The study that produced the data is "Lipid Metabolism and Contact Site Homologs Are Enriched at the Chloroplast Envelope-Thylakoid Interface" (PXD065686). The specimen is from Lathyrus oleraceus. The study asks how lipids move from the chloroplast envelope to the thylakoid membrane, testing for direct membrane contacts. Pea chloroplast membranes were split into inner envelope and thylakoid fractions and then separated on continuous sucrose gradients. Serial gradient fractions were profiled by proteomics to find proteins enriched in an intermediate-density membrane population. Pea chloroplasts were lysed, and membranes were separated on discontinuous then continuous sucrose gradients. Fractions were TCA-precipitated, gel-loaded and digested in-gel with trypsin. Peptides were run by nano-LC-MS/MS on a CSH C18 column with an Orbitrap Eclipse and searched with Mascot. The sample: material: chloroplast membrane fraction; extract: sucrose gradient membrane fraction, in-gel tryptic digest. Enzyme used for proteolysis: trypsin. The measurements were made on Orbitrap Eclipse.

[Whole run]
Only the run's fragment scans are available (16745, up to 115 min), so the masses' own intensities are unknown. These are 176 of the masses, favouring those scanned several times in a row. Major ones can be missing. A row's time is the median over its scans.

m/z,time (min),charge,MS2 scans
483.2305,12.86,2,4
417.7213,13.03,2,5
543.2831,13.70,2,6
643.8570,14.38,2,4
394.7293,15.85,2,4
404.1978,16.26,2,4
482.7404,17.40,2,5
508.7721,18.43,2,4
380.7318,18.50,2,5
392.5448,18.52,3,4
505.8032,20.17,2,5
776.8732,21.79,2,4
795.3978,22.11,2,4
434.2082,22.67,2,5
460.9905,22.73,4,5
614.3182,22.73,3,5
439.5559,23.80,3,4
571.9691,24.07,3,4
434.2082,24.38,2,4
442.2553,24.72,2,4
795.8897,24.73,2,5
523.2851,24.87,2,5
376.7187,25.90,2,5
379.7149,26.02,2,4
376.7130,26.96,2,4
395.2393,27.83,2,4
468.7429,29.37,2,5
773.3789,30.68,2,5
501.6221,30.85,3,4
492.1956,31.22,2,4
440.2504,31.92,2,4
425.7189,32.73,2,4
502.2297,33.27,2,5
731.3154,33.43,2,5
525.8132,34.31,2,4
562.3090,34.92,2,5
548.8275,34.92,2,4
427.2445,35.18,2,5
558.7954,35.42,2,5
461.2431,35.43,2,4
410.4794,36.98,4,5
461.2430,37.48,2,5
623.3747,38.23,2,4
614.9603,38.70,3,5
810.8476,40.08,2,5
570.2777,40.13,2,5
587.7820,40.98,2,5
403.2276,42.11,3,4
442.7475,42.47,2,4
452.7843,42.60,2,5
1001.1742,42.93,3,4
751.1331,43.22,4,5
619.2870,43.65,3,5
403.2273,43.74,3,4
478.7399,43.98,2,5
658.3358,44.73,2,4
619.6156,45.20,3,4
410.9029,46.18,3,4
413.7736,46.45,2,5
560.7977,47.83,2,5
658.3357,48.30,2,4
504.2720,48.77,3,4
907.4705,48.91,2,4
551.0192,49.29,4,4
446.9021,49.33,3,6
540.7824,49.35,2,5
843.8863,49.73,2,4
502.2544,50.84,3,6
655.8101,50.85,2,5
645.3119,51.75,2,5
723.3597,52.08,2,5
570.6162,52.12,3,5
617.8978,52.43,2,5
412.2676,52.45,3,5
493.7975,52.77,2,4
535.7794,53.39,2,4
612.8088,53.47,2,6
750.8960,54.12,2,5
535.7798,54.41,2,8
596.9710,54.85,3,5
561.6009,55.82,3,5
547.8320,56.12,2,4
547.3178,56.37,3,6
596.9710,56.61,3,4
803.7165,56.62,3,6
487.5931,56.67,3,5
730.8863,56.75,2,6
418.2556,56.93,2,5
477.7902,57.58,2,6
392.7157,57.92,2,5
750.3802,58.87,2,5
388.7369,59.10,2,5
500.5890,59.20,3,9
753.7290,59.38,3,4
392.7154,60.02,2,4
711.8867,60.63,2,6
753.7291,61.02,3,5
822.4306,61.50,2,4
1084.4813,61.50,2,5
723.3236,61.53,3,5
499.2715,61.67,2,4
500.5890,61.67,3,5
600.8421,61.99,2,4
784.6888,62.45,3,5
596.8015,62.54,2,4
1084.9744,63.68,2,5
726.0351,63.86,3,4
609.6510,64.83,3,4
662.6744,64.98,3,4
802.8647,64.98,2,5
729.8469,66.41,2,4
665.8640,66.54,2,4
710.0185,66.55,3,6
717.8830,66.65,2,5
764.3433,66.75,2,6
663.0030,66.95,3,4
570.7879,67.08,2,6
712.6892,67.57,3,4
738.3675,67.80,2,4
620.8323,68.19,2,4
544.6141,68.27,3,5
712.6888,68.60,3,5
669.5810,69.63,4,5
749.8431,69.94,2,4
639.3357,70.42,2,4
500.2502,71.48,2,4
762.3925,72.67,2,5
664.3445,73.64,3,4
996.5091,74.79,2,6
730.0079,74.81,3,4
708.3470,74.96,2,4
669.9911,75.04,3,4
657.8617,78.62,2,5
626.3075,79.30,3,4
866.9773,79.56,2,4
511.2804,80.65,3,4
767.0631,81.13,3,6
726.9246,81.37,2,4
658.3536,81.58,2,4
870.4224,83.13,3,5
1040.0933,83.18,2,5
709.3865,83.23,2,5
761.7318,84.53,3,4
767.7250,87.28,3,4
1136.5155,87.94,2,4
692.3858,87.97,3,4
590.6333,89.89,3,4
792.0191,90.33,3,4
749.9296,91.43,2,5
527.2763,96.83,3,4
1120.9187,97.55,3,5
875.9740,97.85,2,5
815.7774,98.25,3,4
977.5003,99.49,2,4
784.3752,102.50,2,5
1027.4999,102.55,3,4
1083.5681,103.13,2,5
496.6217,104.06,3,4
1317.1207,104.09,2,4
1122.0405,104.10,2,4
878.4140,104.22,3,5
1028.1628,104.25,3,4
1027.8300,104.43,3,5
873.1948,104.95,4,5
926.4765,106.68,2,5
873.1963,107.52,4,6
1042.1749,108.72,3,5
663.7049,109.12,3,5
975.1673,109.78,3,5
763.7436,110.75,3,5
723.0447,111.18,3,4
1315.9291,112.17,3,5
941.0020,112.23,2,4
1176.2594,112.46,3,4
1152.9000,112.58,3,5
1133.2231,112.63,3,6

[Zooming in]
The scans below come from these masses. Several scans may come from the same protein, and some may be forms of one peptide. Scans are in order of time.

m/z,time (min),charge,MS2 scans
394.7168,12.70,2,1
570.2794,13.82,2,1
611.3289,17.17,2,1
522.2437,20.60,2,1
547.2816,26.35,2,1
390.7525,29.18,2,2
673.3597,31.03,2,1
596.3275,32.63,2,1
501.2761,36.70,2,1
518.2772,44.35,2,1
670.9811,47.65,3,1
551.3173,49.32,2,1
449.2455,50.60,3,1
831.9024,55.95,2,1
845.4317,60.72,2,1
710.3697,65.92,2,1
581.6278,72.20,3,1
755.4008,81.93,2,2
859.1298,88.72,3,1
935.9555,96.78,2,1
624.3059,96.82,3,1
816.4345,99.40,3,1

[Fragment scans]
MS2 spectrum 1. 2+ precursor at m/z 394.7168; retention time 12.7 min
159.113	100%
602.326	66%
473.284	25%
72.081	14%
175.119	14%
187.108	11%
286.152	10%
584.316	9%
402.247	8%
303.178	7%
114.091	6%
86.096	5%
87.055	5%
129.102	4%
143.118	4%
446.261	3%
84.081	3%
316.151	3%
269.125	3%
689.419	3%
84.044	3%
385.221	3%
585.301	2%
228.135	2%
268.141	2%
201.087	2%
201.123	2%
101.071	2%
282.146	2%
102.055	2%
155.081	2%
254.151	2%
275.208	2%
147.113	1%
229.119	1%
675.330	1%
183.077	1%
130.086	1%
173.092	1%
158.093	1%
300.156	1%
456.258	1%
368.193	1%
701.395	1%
ID: SVEAVQR (confidence 0.99)
Annotated peaks: immonium V 72.08 | immonium E-H2O 84.04 | immonium Q 101.07 | immonium E 102.06 | y1-NH3 158.09 | a2 159.11 | internal EA-CO 173.09 | y1 175.12 | internal EA-H2O 183.08 | b2 187.11 | internal EA 201.09 | internal VE-CO 201.12 | internal VQ 228.14 | internal VE 229.12 | internal VEA-H2O 282.15 | y2-NH3 286.15 | internal VEA 300.16 | y2 303.18 | b3 316.15 | y3-NH3 385.22 | y3 402.25 | y4-NH3 456.26 | y4 473.28 | y5-H2O 584.32 | y5-NH3 585.30 | y5 602.33 | y6 701.40

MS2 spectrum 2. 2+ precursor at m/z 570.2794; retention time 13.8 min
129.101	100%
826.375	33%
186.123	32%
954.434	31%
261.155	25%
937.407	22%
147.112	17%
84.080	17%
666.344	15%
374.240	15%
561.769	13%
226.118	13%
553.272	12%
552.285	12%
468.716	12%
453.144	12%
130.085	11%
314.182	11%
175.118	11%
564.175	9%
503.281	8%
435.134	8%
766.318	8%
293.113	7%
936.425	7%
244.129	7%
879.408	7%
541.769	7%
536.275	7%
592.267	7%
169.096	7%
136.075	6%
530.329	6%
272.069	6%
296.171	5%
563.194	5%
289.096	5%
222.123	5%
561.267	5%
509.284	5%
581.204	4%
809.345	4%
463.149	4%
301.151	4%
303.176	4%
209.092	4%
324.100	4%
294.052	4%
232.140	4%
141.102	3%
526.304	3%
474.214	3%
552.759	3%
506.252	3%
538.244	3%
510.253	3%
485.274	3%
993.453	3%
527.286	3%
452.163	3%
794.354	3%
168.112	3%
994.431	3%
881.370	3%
ID: GKQC(+57.02)YELNK (confidence 0.99)
Annotated peaks: immonium K-NH3 84.08 | y1-H2O 129.10 | y1-NH3 130.09 | immonium Y 136.08 | y1 147.11 | b2-H2O 168.11 | b2-NH3 169.10 | b2 186.12 | y2-NH3 244.13 | y2 261.16 | internal QC(+57.02) 289.10 | internal YE 293.11 | b3-H2O 296.17 | b3 314.18 | internal C(+57.02)Y 324.10 | y3 374.24 | internal C(+57.02)YE-H2O 435.13 | internal C(+57.02)YE 453.14 | y7-H2O²⁺ 468.72 | b4 474.21 | y4-H2O 485.27 | y4 503.28 | y8²⁺ 541.77 | parent-H2O²⁺ 561.27 | parent-NH3²⁺ 561.77 | internal QC(+57.02)YE 581.20 | y5 666.34 | b6 766.32 | y6-NH3 809.35 | y6 826.38 | b7 879.41 | y7-H2O 936.43 | y7-NH3 937.41 | y7 954.43 | b8 993.45

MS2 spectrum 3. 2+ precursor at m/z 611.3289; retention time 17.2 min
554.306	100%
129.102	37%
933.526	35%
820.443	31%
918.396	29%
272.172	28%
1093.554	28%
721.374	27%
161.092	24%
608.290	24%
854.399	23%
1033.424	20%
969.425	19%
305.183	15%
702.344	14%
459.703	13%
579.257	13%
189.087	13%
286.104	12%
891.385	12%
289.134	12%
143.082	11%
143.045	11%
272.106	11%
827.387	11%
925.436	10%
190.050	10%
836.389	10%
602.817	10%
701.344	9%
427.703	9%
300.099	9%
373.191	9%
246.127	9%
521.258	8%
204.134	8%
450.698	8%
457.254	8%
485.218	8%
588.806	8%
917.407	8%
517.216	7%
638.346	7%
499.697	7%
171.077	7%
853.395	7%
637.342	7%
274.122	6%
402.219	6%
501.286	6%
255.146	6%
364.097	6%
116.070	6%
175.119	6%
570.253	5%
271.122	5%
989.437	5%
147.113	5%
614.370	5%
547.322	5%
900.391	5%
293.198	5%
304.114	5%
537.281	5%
ID: KC(+57.02)IVISSETGK (confidence 0.99)
Annotated peaks: y1-H2O 129.10 | y1 147.11 | y2 204.13 | b2-H2O 271.12 | b2-NH3 272.11 | internal SSE-H2O 286.10 | b2 289.13 | internal SSE 304.11 | y3 305.18 | internal C(+57.02)IV 373.19 | b3 402.22 | b4 501.29 | y5 521.26 | parent-NH3²⁺ 602.82 | y6 608.29 | b5 614.37 | y7 721.37 | y8 820.44 | y9 933.53 | y10 1093.55

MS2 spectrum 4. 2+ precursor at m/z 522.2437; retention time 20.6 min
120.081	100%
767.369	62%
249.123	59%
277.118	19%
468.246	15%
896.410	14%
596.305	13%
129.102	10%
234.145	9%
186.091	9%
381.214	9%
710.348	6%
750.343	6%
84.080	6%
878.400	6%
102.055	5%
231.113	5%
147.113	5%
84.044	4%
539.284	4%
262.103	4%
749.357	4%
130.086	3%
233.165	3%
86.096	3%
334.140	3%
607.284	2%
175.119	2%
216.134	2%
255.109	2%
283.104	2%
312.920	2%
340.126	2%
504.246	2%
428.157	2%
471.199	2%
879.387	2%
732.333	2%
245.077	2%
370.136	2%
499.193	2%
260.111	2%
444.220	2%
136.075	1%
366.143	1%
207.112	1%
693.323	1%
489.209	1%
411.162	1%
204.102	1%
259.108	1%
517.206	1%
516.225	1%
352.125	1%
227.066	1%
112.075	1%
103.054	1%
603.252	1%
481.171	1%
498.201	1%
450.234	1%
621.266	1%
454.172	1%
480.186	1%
ID: FEGNGASFSK (confidence 0.99)
Annotated peaks: immonium E-H2O 84.04 | immonium K-NH3 84.08 | immonium E 102.06 | immonium F 120.08 | y1-H2O 129.10 | y1-NH3 130.09 | y1 147.11 | y2-H2O 216.13 | y2 234.15 | a2 249.12 | b2-H2O 259.11 | b2 277.12 | b3 334.14 | y3 381.21 | y4-H2O 450.23 | y4 468.25 | y5 539.28 | y6 596.31 | y7-NH3 693.32 | y7 710.35 | y8-H2O 749.36 | y8-NH3 750.34 | y8 767.37 | y9-H2O 878.40 | y9-NH3 879.39 | y9 896.41

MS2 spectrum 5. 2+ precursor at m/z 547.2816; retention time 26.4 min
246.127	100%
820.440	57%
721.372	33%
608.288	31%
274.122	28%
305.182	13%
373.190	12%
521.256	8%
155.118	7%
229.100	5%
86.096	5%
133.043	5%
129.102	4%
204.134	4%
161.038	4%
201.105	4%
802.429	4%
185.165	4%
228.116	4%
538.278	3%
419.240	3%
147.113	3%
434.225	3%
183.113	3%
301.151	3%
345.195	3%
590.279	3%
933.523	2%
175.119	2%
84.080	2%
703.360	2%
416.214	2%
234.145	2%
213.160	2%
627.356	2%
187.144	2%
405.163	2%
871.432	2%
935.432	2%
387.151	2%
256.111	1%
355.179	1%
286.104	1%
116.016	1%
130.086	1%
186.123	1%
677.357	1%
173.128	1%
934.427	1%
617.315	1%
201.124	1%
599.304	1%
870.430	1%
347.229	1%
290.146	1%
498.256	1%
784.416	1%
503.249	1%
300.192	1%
Against scan 3, the neutral mass is about 128.09 Da lighter. Shared peaks include scan 3's y1, y2, y3, y5, y6, y7, y8 and y9. Shifted by that mass: scan 3's b3 to 274.12 (b2 here), b4 to 373.19 (b3 here).
ID: C(+57.02)IVISSETGK (confidence 0.99)
Annotated peaks: immonium K-NH3 84.08 | immonium L/I 86.10 | y1-H2O 129.10 | y1-NH3 130.09 | a1 133.04 | y1 147.11 | internal IS-CO 173.13 | internal IS-H2O 183.11 | internal IV-CO 185.17 | y2-H2O 186.12 | internal IS 201.12 | y2 204.13 | internal IV 213.16 | a2 246.13 | b2-H2O 256.11 | b2 274.12 | internal VIS 300.19 | y3 305.18 | a3 345.20 | b3-H2O 355.18 | b3 373.19 | internal SSET 405.16 | y4-H2O 416.21 | y4 434.23 | y5-H2O 503.25 | y5 521.26 | parent-H2O²⁺ 538.28 | y6-H2O 590.28 | y6 608.29 | y7-H2O 703.36 | y7 721.37 | y8-H2O 802.43 | y8 820.44 | y9 933.52

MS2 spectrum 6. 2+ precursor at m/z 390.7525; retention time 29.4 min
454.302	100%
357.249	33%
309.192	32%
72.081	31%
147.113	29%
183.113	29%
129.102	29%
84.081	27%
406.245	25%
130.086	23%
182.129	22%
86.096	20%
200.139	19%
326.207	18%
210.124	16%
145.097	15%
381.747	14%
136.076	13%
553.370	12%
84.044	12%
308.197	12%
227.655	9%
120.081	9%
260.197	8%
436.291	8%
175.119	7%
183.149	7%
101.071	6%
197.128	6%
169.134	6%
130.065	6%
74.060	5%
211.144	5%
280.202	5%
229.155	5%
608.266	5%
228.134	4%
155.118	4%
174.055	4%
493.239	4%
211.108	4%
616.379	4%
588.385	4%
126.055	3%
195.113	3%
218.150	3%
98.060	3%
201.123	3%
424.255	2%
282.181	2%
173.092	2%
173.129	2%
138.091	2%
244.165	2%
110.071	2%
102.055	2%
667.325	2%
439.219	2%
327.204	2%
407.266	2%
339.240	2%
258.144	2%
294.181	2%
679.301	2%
ID: QVVPPLK (confidence 0.99)
Annotated peaks: immonium V 72.08 | immonium Q-NH3 84.04 | immonium K-NH3 84.08 | immonium L/I 86.10 | a1 101.07 | y1-H2O 129.10 | y1-NH3 130.09 | y1 147.11 | internal VP-CO 169.13 | internal PL-CO 183.15 | internal PP 195.11 | internal VP 197.13 | a2 200.14 | b2-H2O 210.12 | b2-NH3 211.11 | internal PL 211.14 | y4²⁺ 227.66 | b2 228.13 | y2 260.20 | internal VPP 294.18 | internal PPL 308.20 | b3-H2O 309.19 | b3 327.20 | y3-H2O 339.24 | y3 357.25 | parent-H2O²⁺ 381.75 | b4-H2O 406.25 | internal VPPL 407.27 | b4 424.26 | y4-H2O 436.29 | y4 454.30 | y5 553.37 | b6-H2O 616.38

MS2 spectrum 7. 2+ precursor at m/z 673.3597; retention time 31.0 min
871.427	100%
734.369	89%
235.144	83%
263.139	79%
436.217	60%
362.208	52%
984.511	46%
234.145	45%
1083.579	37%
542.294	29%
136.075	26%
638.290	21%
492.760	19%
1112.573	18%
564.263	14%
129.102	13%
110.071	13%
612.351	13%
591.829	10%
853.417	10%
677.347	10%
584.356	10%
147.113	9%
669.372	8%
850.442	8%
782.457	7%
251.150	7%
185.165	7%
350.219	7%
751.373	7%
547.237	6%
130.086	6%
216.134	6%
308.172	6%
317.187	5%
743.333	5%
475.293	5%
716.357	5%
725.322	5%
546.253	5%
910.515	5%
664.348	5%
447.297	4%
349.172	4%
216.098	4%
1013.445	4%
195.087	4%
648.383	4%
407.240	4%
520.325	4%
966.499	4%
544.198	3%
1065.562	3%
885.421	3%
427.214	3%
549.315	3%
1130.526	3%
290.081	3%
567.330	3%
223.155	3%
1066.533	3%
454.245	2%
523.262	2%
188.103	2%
ID: YVVIHGIQSDSK (confidence 0.99)
Annotated peaks: immonium H 110.07 | y1-H2O 129.10 | y1-NH3 130.09 | immonium Y 136.08 | y1 147.11 | internal QS-CO 188.10 | internal HG 195.09 | internal QS 216.10 | y2-H2O 216.13 | internal IH-CO 223.16 | y2 234.15 | a2 235.14 | internal IH 251.15 | b2 263.14 | internal IHG 308.17 | y3 349.17 | internal VIH 350.22 | b3 362.21 | internal VIHG 407.24 | y8-H2O²⁺ 427.21 | y8²⁺ 436.22 | a4 447.30 | b4 475.29 | y9²⁺ 492.76 | y10²⁺ 542.29 | y5-H2O 546.25 | y5-NH3 547.24 | y5 564.26 | a5 584.36 | y11²⁺ 591.83 | b5 612.35 | parent-H2O²⁺ 664.35 | b6 669.37 | y6 677.35 | y7-H2O 716.36 | y7 734.37 | b7 782.46 | y8-H2O 853.42 | y8 871.43 | b8 910.52 | y9-H2O 966.50 | y9 984.51 | y10-H2O 1065.56 | y10 1083.58 | b10 1112.57

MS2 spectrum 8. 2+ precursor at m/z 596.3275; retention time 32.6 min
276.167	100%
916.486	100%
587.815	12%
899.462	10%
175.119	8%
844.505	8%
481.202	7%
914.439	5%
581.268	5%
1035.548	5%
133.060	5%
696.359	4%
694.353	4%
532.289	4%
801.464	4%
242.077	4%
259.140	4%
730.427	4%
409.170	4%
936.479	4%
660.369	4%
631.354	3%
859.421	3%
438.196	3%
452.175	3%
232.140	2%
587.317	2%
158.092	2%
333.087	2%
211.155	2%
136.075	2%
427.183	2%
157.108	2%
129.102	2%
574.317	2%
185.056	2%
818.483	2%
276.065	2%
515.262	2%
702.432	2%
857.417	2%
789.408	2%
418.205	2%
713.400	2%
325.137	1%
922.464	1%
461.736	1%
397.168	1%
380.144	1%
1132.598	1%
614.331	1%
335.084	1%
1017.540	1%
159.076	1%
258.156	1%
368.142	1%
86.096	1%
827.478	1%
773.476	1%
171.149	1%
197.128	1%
ID: RVFEVVADTR (confidence 0.99)
Annotated peaks: y1-H2O 157.11 | y1-NH3 158.09 | y1 175.12 | y2-H2O 258.16 | y2-NH3 259.14 | y2 276.17 | b4-NH3 515.26 | b4 532.29 | parent-H2O²⁺ 587.32 | parent-NH3²⁺ 587.82 | b5-NH3 614.33 | b5 631.35 | y6 660.37 | a6 702.43 | b6-NH3 713.40 | b6 730.43 | y7 789.41 | b7 801.46 | b8-NH3 899.46 | b8 916.49 | y8 936.48 | b9 1017.54 | y9 1035.55
Looks chimeric with: DC(+57.02)GYIYNER, 2+, precursor 595.25. Ions: b2 276.07 | b3 333.09 | y3 418.21 | y4 581.27 | y5 694.35 | y6 857.42 | y7 914.44

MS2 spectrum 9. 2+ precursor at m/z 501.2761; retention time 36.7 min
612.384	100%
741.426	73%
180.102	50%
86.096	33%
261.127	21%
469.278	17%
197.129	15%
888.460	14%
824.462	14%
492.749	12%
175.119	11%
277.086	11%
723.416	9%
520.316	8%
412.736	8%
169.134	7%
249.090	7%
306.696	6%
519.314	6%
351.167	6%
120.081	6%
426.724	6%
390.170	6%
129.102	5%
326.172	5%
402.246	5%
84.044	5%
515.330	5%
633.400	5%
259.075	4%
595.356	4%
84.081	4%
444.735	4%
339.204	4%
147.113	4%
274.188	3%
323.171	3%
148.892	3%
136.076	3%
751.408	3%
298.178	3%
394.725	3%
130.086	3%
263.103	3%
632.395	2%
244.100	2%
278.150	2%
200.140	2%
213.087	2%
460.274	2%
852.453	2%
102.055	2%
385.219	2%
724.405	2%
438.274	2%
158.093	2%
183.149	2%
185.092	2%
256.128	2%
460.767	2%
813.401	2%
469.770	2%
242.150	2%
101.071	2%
ID: IM(+15.99)EPLQVR (confidence 0.99)
Annotated peaks: immonium E-H2O 84.04 | immonium L/I 86.10 | immonium Q 101.07 | immonium E 102.06 | y1-NH3 158.09 | y1 175.12 | b2-CH4SO 197.13 | internal LQ 242.15 | internal M(+15.99)E-CO 249.09 | internal M(+15.99)E-H2O 259.08 | b2 261.13 | y2 274.19 | internal M(+15.99)E 277.09 | y5²⁺ 306.70 | b3-CH4SO 326.17 | internal PLQ 339.20 | y3-NH3 385.22 | b3 390.17 | y3 402.25 | y7-CH4SO²⁺ 412.74 | internal PLQV 438.27 | y7²⁺ 444.74 | parent-CH4SO²⁺ 469.28 | y4 515.33 | y5-NH3 595.36 | y5 612.38 | y6-H2O 723.42 | y6-NH3 724.41 | y6 741.43 | y7-CH4SO 824.46 | y7 888.46

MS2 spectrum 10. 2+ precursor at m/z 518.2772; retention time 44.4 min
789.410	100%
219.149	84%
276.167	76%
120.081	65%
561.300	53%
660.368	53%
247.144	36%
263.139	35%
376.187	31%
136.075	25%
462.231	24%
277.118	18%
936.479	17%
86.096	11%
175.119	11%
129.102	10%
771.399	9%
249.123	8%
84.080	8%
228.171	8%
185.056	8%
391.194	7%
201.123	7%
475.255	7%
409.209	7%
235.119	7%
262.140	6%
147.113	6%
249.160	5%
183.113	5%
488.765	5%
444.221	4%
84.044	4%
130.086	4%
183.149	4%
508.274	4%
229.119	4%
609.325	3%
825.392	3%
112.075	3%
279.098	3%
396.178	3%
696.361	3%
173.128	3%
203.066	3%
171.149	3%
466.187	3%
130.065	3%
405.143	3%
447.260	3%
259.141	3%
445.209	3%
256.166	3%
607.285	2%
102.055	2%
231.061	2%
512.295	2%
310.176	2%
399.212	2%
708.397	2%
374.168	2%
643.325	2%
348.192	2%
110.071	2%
Compared with scan 8, this peptide measures about 156.10 Da lighter. Recurring here: that scan's y1, y2, y6, y7 and y8. Shifted by that mass: that scan's b4 to 376.19 (b3 here), b5 to 475.26 (b4 here).
ID: VFEVVADTR (confidence 0.99)
Annotated peaks: immonium E-H2O 84.04 | immonium E 102.06 | immonium F 120.08 | y1 175.12 | internal EV-CO 201.12 | a2 219.15 | internal EV 229.12 | b2 247.14 | internal FE-CO 249.12 | y2-NH3 259.14 | y2 276.17 | internal FE 277.12 | a3 348.19 | y3-NH3 374.17 | b3 376.19 | y3 391.19 | y4-H2O 444.22 | y4-NH3 445.21 | a4 447.26 | y4 462.23 | b4 475.26 | y5 561.30 | y6 660.37 | y7-H2O 771.40 | y7 789.41 | y8 936.48
Looks chimeric with: DDPHAC(+57.02)YSTVFDK, 3+, precursor 518.89. Ions: y1 147.11 | b2 231.06 | y2 262.14 | y3 409.21 | y4 508.27 | y5 609.33 | y6 696.36

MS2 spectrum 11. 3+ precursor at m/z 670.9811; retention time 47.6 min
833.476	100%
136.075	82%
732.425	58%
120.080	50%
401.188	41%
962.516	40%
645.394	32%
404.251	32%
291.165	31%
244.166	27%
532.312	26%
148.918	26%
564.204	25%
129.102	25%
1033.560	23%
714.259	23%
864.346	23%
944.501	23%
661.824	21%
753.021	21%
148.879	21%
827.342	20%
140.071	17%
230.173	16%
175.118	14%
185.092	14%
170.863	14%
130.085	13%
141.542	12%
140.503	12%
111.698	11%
ID: AGATDATM(+15.99)ENAETSLQLGSK (confidence 0.90)
Annotated peaks: y1-H2O 129.10 | y1-NH3 130.09 | y3 291.17 | y4 404.25 | y5 532.31 | y6 645.39 | y7 732.43 | y8 833.48 | b9 864.35 | y9-H2O 944.50 | y9 962.52 | y10 1033.56

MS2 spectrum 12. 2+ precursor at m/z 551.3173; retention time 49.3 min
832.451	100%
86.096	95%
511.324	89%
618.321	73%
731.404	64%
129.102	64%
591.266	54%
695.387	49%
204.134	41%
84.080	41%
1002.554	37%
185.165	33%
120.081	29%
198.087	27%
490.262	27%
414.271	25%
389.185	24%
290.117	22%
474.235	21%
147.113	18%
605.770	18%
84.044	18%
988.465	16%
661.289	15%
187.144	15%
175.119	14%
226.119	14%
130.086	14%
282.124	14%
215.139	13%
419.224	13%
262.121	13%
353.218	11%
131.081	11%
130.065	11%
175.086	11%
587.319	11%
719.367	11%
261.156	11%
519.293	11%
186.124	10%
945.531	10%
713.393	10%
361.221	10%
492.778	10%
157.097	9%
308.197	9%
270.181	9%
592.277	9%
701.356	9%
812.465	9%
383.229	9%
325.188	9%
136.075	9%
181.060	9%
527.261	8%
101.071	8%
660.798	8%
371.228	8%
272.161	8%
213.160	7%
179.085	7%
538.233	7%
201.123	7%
ID: VGLTLQESVR (confidence 0.99)
Annotated peaks: immonium E-H2O 84.04 | immonium L/I 86.10 | immonium Q 101.07 | a2 129.10 | b2 157.10 | y1 175.12 | b3 270.18 | internal GLT 272.16 | b4-H2O 353.22 | y3 361.22 | b4 371.23 | y4 490.26 | y9-H2O²⁺ 492.78 | y5 618.32 | y6-H2O 713.39 | y6 731.40 | y7 832.45 | y8 945.53 | y9 1002.55

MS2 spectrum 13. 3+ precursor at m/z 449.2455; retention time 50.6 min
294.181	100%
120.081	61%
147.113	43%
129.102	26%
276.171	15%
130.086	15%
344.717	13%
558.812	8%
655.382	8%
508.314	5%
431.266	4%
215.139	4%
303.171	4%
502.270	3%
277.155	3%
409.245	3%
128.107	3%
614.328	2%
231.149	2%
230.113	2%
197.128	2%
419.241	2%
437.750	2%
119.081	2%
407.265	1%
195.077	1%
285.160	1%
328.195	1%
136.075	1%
ID: TQIEADIRPFR (confidence 0.99)
Annotated peaks: immonium F 120.08 | b2 230.11 | y5²⁺ 344.72 | y3 419.24 | y7²⁺ 437.75 | y8²⁺ 502.27 | y9²⁺ 558.81 | y10-NH3²⁺ 614.33

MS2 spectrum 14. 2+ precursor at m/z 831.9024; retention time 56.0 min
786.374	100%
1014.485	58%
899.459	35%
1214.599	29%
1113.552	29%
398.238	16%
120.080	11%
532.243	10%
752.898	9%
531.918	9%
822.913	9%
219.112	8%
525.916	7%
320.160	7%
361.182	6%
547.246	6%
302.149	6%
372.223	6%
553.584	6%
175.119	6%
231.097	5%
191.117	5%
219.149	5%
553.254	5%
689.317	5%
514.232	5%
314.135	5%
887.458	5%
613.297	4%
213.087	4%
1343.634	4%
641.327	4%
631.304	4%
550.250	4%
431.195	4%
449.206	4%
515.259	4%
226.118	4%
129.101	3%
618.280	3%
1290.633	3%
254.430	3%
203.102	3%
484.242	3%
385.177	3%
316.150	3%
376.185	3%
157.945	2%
ID: FATETVDLPAQEGER (confidence 0.99)
Annotated peaks: immonium F 120.08 | y1 175.12 | a2 191.12 | internal TE-CO 203.10 | internal TE-H2O 213.09 | b2 219.11 | internal TE 231.10 | b3-H2O 302.15 | internal TVD 316.15 | b3 320.16 | y3 361.18 | y7-NH3²⁺ 385.18 | b4-H2O 431.20 | b4 449.21 | b5-H2O 532.24 | b5 550.25 | y5 618.28 | b6-H2O 631.30 | y6 689.32 | y7 786.37 | y8 899.46 | y9 1014.49 | y10 1113.55 | y11 1214.60 | y12 1343.63

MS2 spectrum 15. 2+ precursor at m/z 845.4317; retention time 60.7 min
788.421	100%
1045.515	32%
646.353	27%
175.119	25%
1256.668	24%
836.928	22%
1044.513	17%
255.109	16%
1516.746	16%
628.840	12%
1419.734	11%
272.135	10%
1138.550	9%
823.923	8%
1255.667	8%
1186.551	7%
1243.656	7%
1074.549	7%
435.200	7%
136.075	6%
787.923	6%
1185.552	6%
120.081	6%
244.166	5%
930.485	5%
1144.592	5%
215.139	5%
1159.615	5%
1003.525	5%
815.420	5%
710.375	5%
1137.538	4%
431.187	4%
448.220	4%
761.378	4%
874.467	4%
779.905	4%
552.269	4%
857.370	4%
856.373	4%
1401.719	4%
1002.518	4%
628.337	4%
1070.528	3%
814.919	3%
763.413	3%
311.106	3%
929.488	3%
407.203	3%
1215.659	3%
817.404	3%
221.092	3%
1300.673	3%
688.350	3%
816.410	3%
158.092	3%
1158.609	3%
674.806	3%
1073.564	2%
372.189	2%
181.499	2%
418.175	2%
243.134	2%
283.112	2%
ID: DRYPGVQIDVVGTDR (confidence 0.99)
Annotated peaks: immonium Y 136.08 | y1-NH3 158.09 | y1 175.12 | b2-NH3 255.11 | b2 272.14 | y7-H2O²⁺ 372.19 | a3 407.20 | b3-NH3 418.18 | y4-NH3 431.19 | b3 435.20 | y4 448.22 | y12²⁺ 628.34 | y6 646.35 | b6 688.35 | y7 761.38 | y14²⁺ 787.92 | b7 816.41 | parent-NH3²⁺ 836.93 | y8 874.47 | b8 929.49 | y9 1002.52 | b9 1044.51 | y11 1158.61 | y12 1255.67 | y13-NH3 1401.72

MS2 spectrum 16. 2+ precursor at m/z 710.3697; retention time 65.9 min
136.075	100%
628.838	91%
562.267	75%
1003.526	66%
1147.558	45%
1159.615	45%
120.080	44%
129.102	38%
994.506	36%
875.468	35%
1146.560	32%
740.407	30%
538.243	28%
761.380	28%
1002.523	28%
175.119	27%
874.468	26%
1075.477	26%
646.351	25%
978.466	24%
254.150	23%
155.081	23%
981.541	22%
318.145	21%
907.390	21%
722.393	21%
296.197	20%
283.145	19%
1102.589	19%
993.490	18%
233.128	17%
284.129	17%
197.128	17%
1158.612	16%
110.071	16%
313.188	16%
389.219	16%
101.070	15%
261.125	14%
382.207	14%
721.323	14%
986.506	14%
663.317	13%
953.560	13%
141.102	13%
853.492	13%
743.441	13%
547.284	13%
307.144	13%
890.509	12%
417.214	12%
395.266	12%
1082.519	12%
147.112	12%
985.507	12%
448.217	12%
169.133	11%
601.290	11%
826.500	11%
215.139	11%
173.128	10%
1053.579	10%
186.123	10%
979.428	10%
ID: YPGVQIDVVGTDR selected as M+1 (confidence 0.99)
Annotated peaks: immonium Q 101.07 | immonium Y 136.08 | y1 175.12 | a2 233.13 | internal PGV 254.15 | b2 261.13 | b3 318.15 | internal PGVQ 382.21 | a4 389.22 | b4 417.21 | y4 448.22 | y5 547.28 | y6 646.35 | y7 761.38 | y8 874.47 | y8 13C 875.47 | y9 1002.52 | y9 13C 1003.53 | y11 1158.61 | y11 13C 1159.62

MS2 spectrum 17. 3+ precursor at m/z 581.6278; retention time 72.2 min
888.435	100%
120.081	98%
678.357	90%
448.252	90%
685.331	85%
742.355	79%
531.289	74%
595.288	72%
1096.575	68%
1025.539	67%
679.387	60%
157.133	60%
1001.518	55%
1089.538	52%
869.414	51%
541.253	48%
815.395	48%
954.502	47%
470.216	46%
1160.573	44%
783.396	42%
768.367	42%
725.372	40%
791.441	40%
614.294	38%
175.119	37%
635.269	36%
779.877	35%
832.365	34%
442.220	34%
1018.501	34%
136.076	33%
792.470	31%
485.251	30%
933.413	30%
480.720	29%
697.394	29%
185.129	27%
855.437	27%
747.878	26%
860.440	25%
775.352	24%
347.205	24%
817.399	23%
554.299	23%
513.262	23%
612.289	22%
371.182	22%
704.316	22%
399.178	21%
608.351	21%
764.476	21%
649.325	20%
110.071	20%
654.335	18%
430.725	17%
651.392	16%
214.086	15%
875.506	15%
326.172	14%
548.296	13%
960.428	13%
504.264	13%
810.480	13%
ID: LAGFGHAAYLFM(+15.99)TTAR (confidence 0.99)
Annotated peaks: immonium H 110.07 | immonium F 120.08 | immonium Y 136.08 | a2 157.13 | y1 175.12 | b2 185.13 | y3 347.21 | internal GFGH 399.18 | y4 448.25 | y5-CH4SO 531.29 | y5 595.29 | y11²⁺ 649.33 | b7 654.34 | y6-CH4SO 678.36 | b8 725.37 | y6 742.36 | y14-CH4SO²⁺ 747.88 | y14²⁺ 779.88 | y15-CH4SO²⁺ 783.40 | y7-CH4SO 791.44 | y15²⁺ 815.40 | y7 855.44 | a9 860.44 | b9 888.44 | y8-CH4SO 954.50 | b10 1001.52 | y8 1018.50 | y9-CH4SO 1025.54 | y9 1089.54 | y10-CH4SO 1096.58 | y10 1160.57

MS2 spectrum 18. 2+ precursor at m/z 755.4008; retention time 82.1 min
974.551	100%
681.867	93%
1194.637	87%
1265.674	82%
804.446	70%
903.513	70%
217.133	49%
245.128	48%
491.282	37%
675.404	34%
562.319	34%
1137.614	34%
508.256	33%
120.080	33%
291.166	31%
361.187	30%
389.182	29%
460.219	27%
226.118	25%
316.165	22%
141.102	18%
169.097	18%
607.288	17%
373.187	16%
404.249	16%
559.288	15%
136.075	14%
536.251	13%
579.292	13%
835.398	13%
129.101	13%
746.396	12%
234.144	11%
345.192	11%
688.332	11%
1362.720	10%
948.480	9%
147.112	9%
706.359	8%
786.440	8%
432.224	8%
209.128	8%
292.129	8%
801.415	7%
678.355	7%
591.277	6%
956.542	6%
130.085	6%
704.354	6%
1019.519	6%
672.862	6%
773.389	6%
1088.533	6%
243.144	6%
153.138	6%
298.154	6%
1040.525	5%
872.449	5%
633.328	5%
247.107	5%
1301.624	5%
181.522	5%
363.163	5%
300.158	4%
ID: FPAGYAVEIASLGSK (confidence 0.99)
Annotated peaks: immonium F 120.08 | y1-H2O 129.10 | y1-NH3 130.09 | immonium Y 136.08 | internal PA-CO 141.10 | y1 147.11 | internal PA 169.10 | a2 217.13 | internal PAG 226.12 | y2 234.14 | b2 245.13 | y3 291.17 | internal AGY 292.13 | b3-H2O 298.15 | internal AVE 300.16 | b3 316.17 | a4 345.19 | internal AGYA 363.16 | b4 373.19 | internal PAGY 389.18 | y4 404.25 | internal PAGYA 460.22 | y5 491.28 | a5 508.26 | b5 536.25 | internal PAGYAV 559.29 | y6 562.32 | a6 579.29 | b6 607.29 | y14-H2O²⁺ 672.86 | y7 675.40 | a7 678.36 | y14²⁺ 681.87 | b7 706.36 | parent-H2O²⁺ 746.40 | y8-H2O 786.44 | y8 804.45 | b8 835.40 | y9 903.51 | b9 948.48 | y10-H2O 956.54 | y10 974.55 | b10 1019.52 | b11-H2O 1088.53 | y11 1137.61 | y12 1194.64 | y13 1265.67 | y14 1362.72

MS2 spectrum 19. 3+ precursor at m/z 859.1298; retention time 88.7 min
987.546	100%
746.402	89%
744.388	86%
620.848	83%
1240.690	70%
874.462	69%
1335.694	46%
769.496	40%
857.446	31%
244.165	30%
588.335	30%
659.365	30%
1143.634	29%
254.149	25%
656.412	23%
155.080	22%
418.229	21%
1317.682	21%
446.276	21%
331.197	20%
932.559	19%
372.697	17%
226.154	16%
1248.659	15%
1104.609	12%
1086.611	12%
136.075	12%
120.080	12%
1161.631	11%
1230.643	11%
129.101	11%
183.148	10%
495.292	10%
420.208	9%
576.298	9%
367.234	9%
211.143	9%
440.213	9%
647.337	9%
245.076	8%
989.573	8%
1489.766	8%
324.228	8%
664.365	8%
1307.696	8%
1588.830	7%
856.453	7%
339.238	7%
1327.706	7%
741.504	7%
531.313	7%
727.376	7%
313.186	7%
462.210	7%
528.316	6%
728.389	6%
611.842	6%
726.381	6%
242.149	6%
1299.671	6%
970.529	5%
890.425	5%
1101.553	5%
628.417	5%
ID: KLGFPIIYGDGSSPGVLQSAGISSPK (confidence 0.99)
Annotated peaks: immonium F 120.08 | y1-H2O 129.10 | immonium Y 136.08 | internal PG 155.08 | internal PI-CO 183.15 | internal PI 211.14 | y2-H2O 226.15 | internal LQ 242.15 | y2 244.17 | internal PGV 254.15 | y3-H2O 313.19 | internal PII 324.23 | y3 331.20 | internal PGVL 367.23 | y4 418.23 | b4 446.28 | b9²⁺ 495.29 | y5 531.31 | y6 588.34 | y13-H2O²⁺ 611.84 | y13²⁺ 620.85 | a6 628.42 | b6 656.41 | y7 659.37 | y14²⁺ 664.37 | y8-H2O 728.39 | a7 741.50 | y8 746.40 | b7 769.50 | y9-H2O 856.45 | y9 874.46 | b8 932.56 | y10 987.55 | b9 989.57 | y11 1086.61 | b10 1104.61 | y12 1143.63 | b11 1161.63 | b12-H2O 1230.64 | y13 1240.69 | b12 1248.66 | a13 1307.70 | b13-H2O 1317.68 | b13 1335.69 | b15 1489.77 | b16 1588.83

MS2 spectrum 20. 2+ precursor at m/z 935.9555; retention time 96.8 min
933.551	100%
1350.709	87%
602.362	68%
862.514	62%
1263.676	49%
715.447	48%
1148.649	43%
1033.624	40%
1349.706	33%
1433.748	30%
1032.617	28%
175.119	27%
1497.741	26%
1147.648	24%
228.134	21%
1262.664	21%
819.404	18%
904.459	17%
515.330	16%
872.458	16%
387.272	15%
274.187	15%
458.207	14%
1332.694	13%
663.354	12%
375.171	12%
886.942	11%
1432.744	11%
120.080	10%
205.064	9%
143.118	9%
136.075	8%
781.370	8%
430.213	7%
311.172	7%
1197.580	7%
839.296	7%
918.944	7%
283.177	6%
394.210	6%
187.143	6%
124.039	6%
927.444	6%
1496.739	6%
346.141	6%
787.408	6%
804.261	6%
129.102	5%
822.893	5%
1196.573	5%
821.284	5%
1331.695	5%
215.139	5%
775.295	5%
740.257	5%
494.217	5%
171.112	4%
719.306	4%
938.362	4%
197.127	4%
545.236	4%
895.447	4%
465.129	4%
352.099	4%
ID: GLGM(+15.99)M(+15.99)SDDVAFLSQLVR (confidence 0.99)
Annotated peaks: immonium F 120.08 | a2 143.12 | b2 171.11 | y1 175.12 | internal GM(+15.99) 205.06 | b3 228.13 | y2 274.19 | b4-CH4SO 311.17 | internal GM(+15.99)M(+15.99) 352.10 | b4 375.17 | y3 387.27 | b5-CH4SO 458.21 | internal M(+15.99)SDD 465.13 | y4 515.33 | b6-CH4SO 545.24 | y5 602.36 | y6 715.45 | b8-CH4SO 775.30 | b8-H2O 821.28 | b8 839.30 | y7 862.51 | parent-NH3²⁺ 927.44 | y8 933.55 | b9 938.36 | y9 1032.62 | y10 1147.65 | y11 1262.66 | y12-H2O 1331.70 | y12 1349.71 | y13-CH4SO 1432.74 | y13 1496.74

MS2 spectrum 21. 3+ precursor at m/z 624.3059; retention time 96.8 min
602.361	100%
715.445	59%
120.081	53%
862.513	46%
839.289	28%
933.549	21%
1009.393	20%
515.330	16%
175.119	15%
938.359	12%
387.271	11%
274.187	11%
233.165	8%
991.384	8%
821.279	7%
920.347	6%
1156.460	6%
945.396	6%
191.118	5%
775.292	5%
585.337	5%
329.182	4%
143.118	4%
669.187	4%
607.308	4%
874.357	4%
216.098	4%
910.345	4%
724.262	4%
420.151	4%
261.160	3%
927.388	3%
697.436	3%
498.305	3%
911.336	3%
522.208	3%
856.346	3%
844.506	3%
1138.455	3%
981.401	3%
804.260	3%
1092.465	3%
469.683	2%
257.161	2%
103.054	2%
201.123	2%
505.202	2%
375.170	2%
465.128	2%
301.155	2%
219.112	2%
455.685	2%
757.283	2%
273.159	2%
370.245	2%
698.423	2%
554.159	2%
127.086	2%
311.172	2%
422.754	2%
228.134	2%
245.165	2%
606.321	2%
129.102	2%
Same neutral mass as scan 20, at another charge and at about the same time. The peaks in common include that scan's y1, y2, y3, y4, y5, y6, y7 and y8.
ID: GLGM(+15.99)M(+15.99)SDDVAFLSQLVR (confidence 0.99)
Annotated peaks: immonium F 120.08 | a2 143.12 | y1 175.12 | internal AF-CO 191.12 | internal LS 201.12 | internal SQ 216.10 | internal AF 219.11 | b3 228.13 | internal FL-CO 233.17 | y2-NH3 257.16 | internal FL 261.16 | y2 274.19 | b4-CH4SO 311.17 | internal LSQ 329.18 | y3-NH3 370.25 | b4 375.17 | y3 387.27 | y7-H2O²⁺ 422.75 | internal M(+15.99)SDD 465.13 | y4-NH3 498.31 | y4 515.33 | b5 522.21 | y5-NH3 585.34 | y5 602.36 | y6-H2O 697.44 | y6-NH3 698.42 | y6 715.45 | b7 724.26 | b8-CH4SO 775.29 | b8-H2O 821.28 | b8 839.29 | y7-H2O 844.51 | y7 862.51 | b9-CH4SO 874.36 | b9-H2O 920.35 | y8 933.55 | b9 938.36 | b10-CH4SO 945.40 | a10 981.40 | b10-H2O 991.38 | b10 1009.39 | b11-CH4SO 1092.47 | b11-H2O 1138.46 | b11 1156.46

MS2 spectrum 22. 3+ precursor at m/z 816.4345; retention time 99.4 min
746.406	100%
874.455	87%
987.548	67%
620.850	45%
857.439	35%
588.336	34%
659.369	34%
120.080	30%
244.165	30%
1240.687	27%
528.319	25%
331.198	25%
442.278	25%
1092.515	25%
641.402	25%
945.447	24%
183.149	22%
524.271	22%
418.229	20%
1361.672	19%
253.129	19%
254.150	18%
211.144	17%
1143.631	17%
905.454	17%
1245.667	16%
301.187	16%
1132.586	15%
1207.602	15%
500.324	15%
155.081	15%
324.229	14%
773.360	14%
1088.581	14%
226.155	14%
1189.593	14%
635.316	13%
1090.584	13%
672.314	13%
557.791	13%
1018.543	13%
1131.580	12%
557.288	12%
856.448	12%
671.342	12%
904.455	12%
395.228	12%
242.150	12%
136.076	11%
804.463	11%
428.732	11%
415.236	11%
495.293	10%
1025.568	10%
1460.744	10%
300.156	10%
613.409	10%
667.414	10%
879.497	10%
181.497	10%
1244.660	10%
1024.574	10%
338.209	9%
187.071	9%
Relative to scan 19, this peptide measures about 128.09 Da lighter. Shared peaks include scan 19's y6, y7, y8, y9, y10, y12, y13 and y13²⁺. Shifted by that mass: that scan's b6 to 528.32 (b5 here), b7 to 641.40 (b6 here), b8 to 804.46 (b7 here), b13 to 1207.60 (b12 here), b15 to 1361.67 (b14 here).
ID: LGFPIIYGDGSSPGVLQSAGISSPK (confidence 0.99)
Annotated peaks: immonium F 120.08 | immonium Y 136.08 | internal PG 155.08 | internal PI-CO 183.15 | internal PI 211.14 | y2-H2O 226.16 | internal LQ 242.15 | y2 244.17 | internal PGV 254.15 | internal PII 324.23 | y3 331.20 | b4 415.24 | y4 418.23 | y9-H2O²⁺ 428.73 | internal PGVLQ 495.29 | a5 500.32 | b5 528.32 | y6 588.34 | a6 613.41 | y13²⁺ 620.85 | b6 641.40 | y7 659.37 | y8 746.41 | b7 804.46 | y9-H2O 856.45 | y9-NH3 857.44 | y9 874.46 | y10 987.55 | y12 1143.63 | b12-H2O 1189.59 | b12 1207.60 | y13 1240.69 | b14 1361.67 | b15 1460.74
Looks chimeric with: RSVYEPLQTGLIAIDSM(+15.99)IPIGR, 3+, precursor 815.78. Ions: y4 442.28 | b5 635.32 | y8 904.46 | y10 1088.58 | b10 1131.58 | b11 1244.66

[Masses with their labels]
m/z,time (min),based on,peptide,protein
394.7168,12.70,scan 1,SVEAVQR,K(+) efflux antiporter 3 (A0A9D4VLY1)
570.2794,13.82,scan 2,GKQC(+57.02)YELNK,Photosynthetic NDH subunit of subcomplex B 1 (A0A9D4VZ51)
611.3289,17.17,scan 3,KC(+57.02)IVISSETGK,Photosynthetic NDH subunit of subcomplex B 1 (A0A9D4VZ51)
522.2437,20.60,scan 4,FEGNGASFSK,K(+) efflux antiporter 3 (A0A9D4VLY1)
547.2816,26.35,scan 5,C(+57.02)IVISSETGK,Photosynthetic NDH subunit of subcomplex B 1 (A0A9D4VZ51)
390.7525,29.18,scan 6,QVVPPLK,Photosynthetic NDH subunit of subcomplex B 1 (A0A9D4VZ51)
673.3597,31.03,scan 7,YVVIHGIQSDSK,Photosynthetic NDH subunit of subcomplex B 1 (A0A9D4VZ51)
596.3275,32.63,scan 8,RVFEVVADTR,K(+) efflux antiporter 3 (A0A9D4VLY1)
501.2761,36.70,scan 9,IM(+15.99)EPLQVR,K(+) efflux antiporter 3 (A0A9D4VLY1)
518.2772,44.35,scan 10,VFEVVADTR,K(+) efflux antiporter 3 (A0A9D4VLY1)
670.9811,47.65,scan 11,AGATDATM(+15.99)ENAETSLQLGSK,K(+) efflux antiporter 3 (A0A9D4VLY1)
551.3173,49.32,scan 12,VGLTLQESVR,K(+) efflux antiporter 3 (A0A9D4VLY1)
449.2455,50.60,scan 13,TQIEADIRPFR,K(+) efflux antiporter 3 (A0A9D4VLY1)
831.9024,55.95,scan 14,FATETVDLPAQEGER,Pentatricopeptide repeat-containing protein (A0A9D4VGT8)
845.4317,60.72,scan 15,DRYPGVQIDVVGTDR,Photosynthetic NDH subunit of subcomplex B 1 (A0A9D4VZ51)
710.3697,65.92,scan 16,YPGVQIDVVGTDR selected as M+1,Photosynthetic NDH subunit of subcomplex B 1 (A0A9D4VZ51)
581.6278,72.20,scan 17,LAGFGHAAYLFM(+15.99)TTAR,Photosynthetic NDH subunit of subcomplex B 1 (A0A9D4VZ51)
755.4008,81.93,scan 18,FPAGYAVEIASLGSK,Photosynthetic NDH subunit of subcomplex B 1 (A0A9D4VZ51)
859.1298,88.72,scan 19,KLGFPIIYGDGSSPGVLQSAGISSPK,K(+) efflux antiporter 3 (A0A9D4VLY1)
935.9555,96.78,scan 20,GLGM(+15.99)M(+15.99)SDDVAFLSQLVR,K(+) efflux antiporter 3 (A0A9D4VLY1)
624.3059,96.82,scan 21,GLGM(+15.99)M(+15.99)SDDVAFLSQLVR,K(+) efflux antiporter 3 (A0A9D4VLY1)
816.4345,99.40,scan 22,LGFPIIYGDGSSPGVLQSAGISSPK,K(+) efflux antiporter 3 (A0A9D4VLY1)

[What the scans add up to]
- Scans 1, 4, 8, 9, 10, 11, 12, 13, 19, 20, 21 and 22: 11 peptides of K(+) efflux antiporter 3 (KIW84_072687, A0A9D4VLY1). These scans cover residues 321-330, 375-385, 434-443, 573-598, 610-616, 642-661, 665-681, 702-709 and 762-771 of its 794 residues.
- Scans 2, 3, 5, 6, 7, 15, 16, 17 and 18: 9 peptides of Photosynthetic NDH subunit of subcomplex B 1 (KIW84_076945, A0A9D4VZ51). These scans cover residues 105-119, 150-173, 213-228, 283-289, 314-325 and 436-446 of its 469 residues.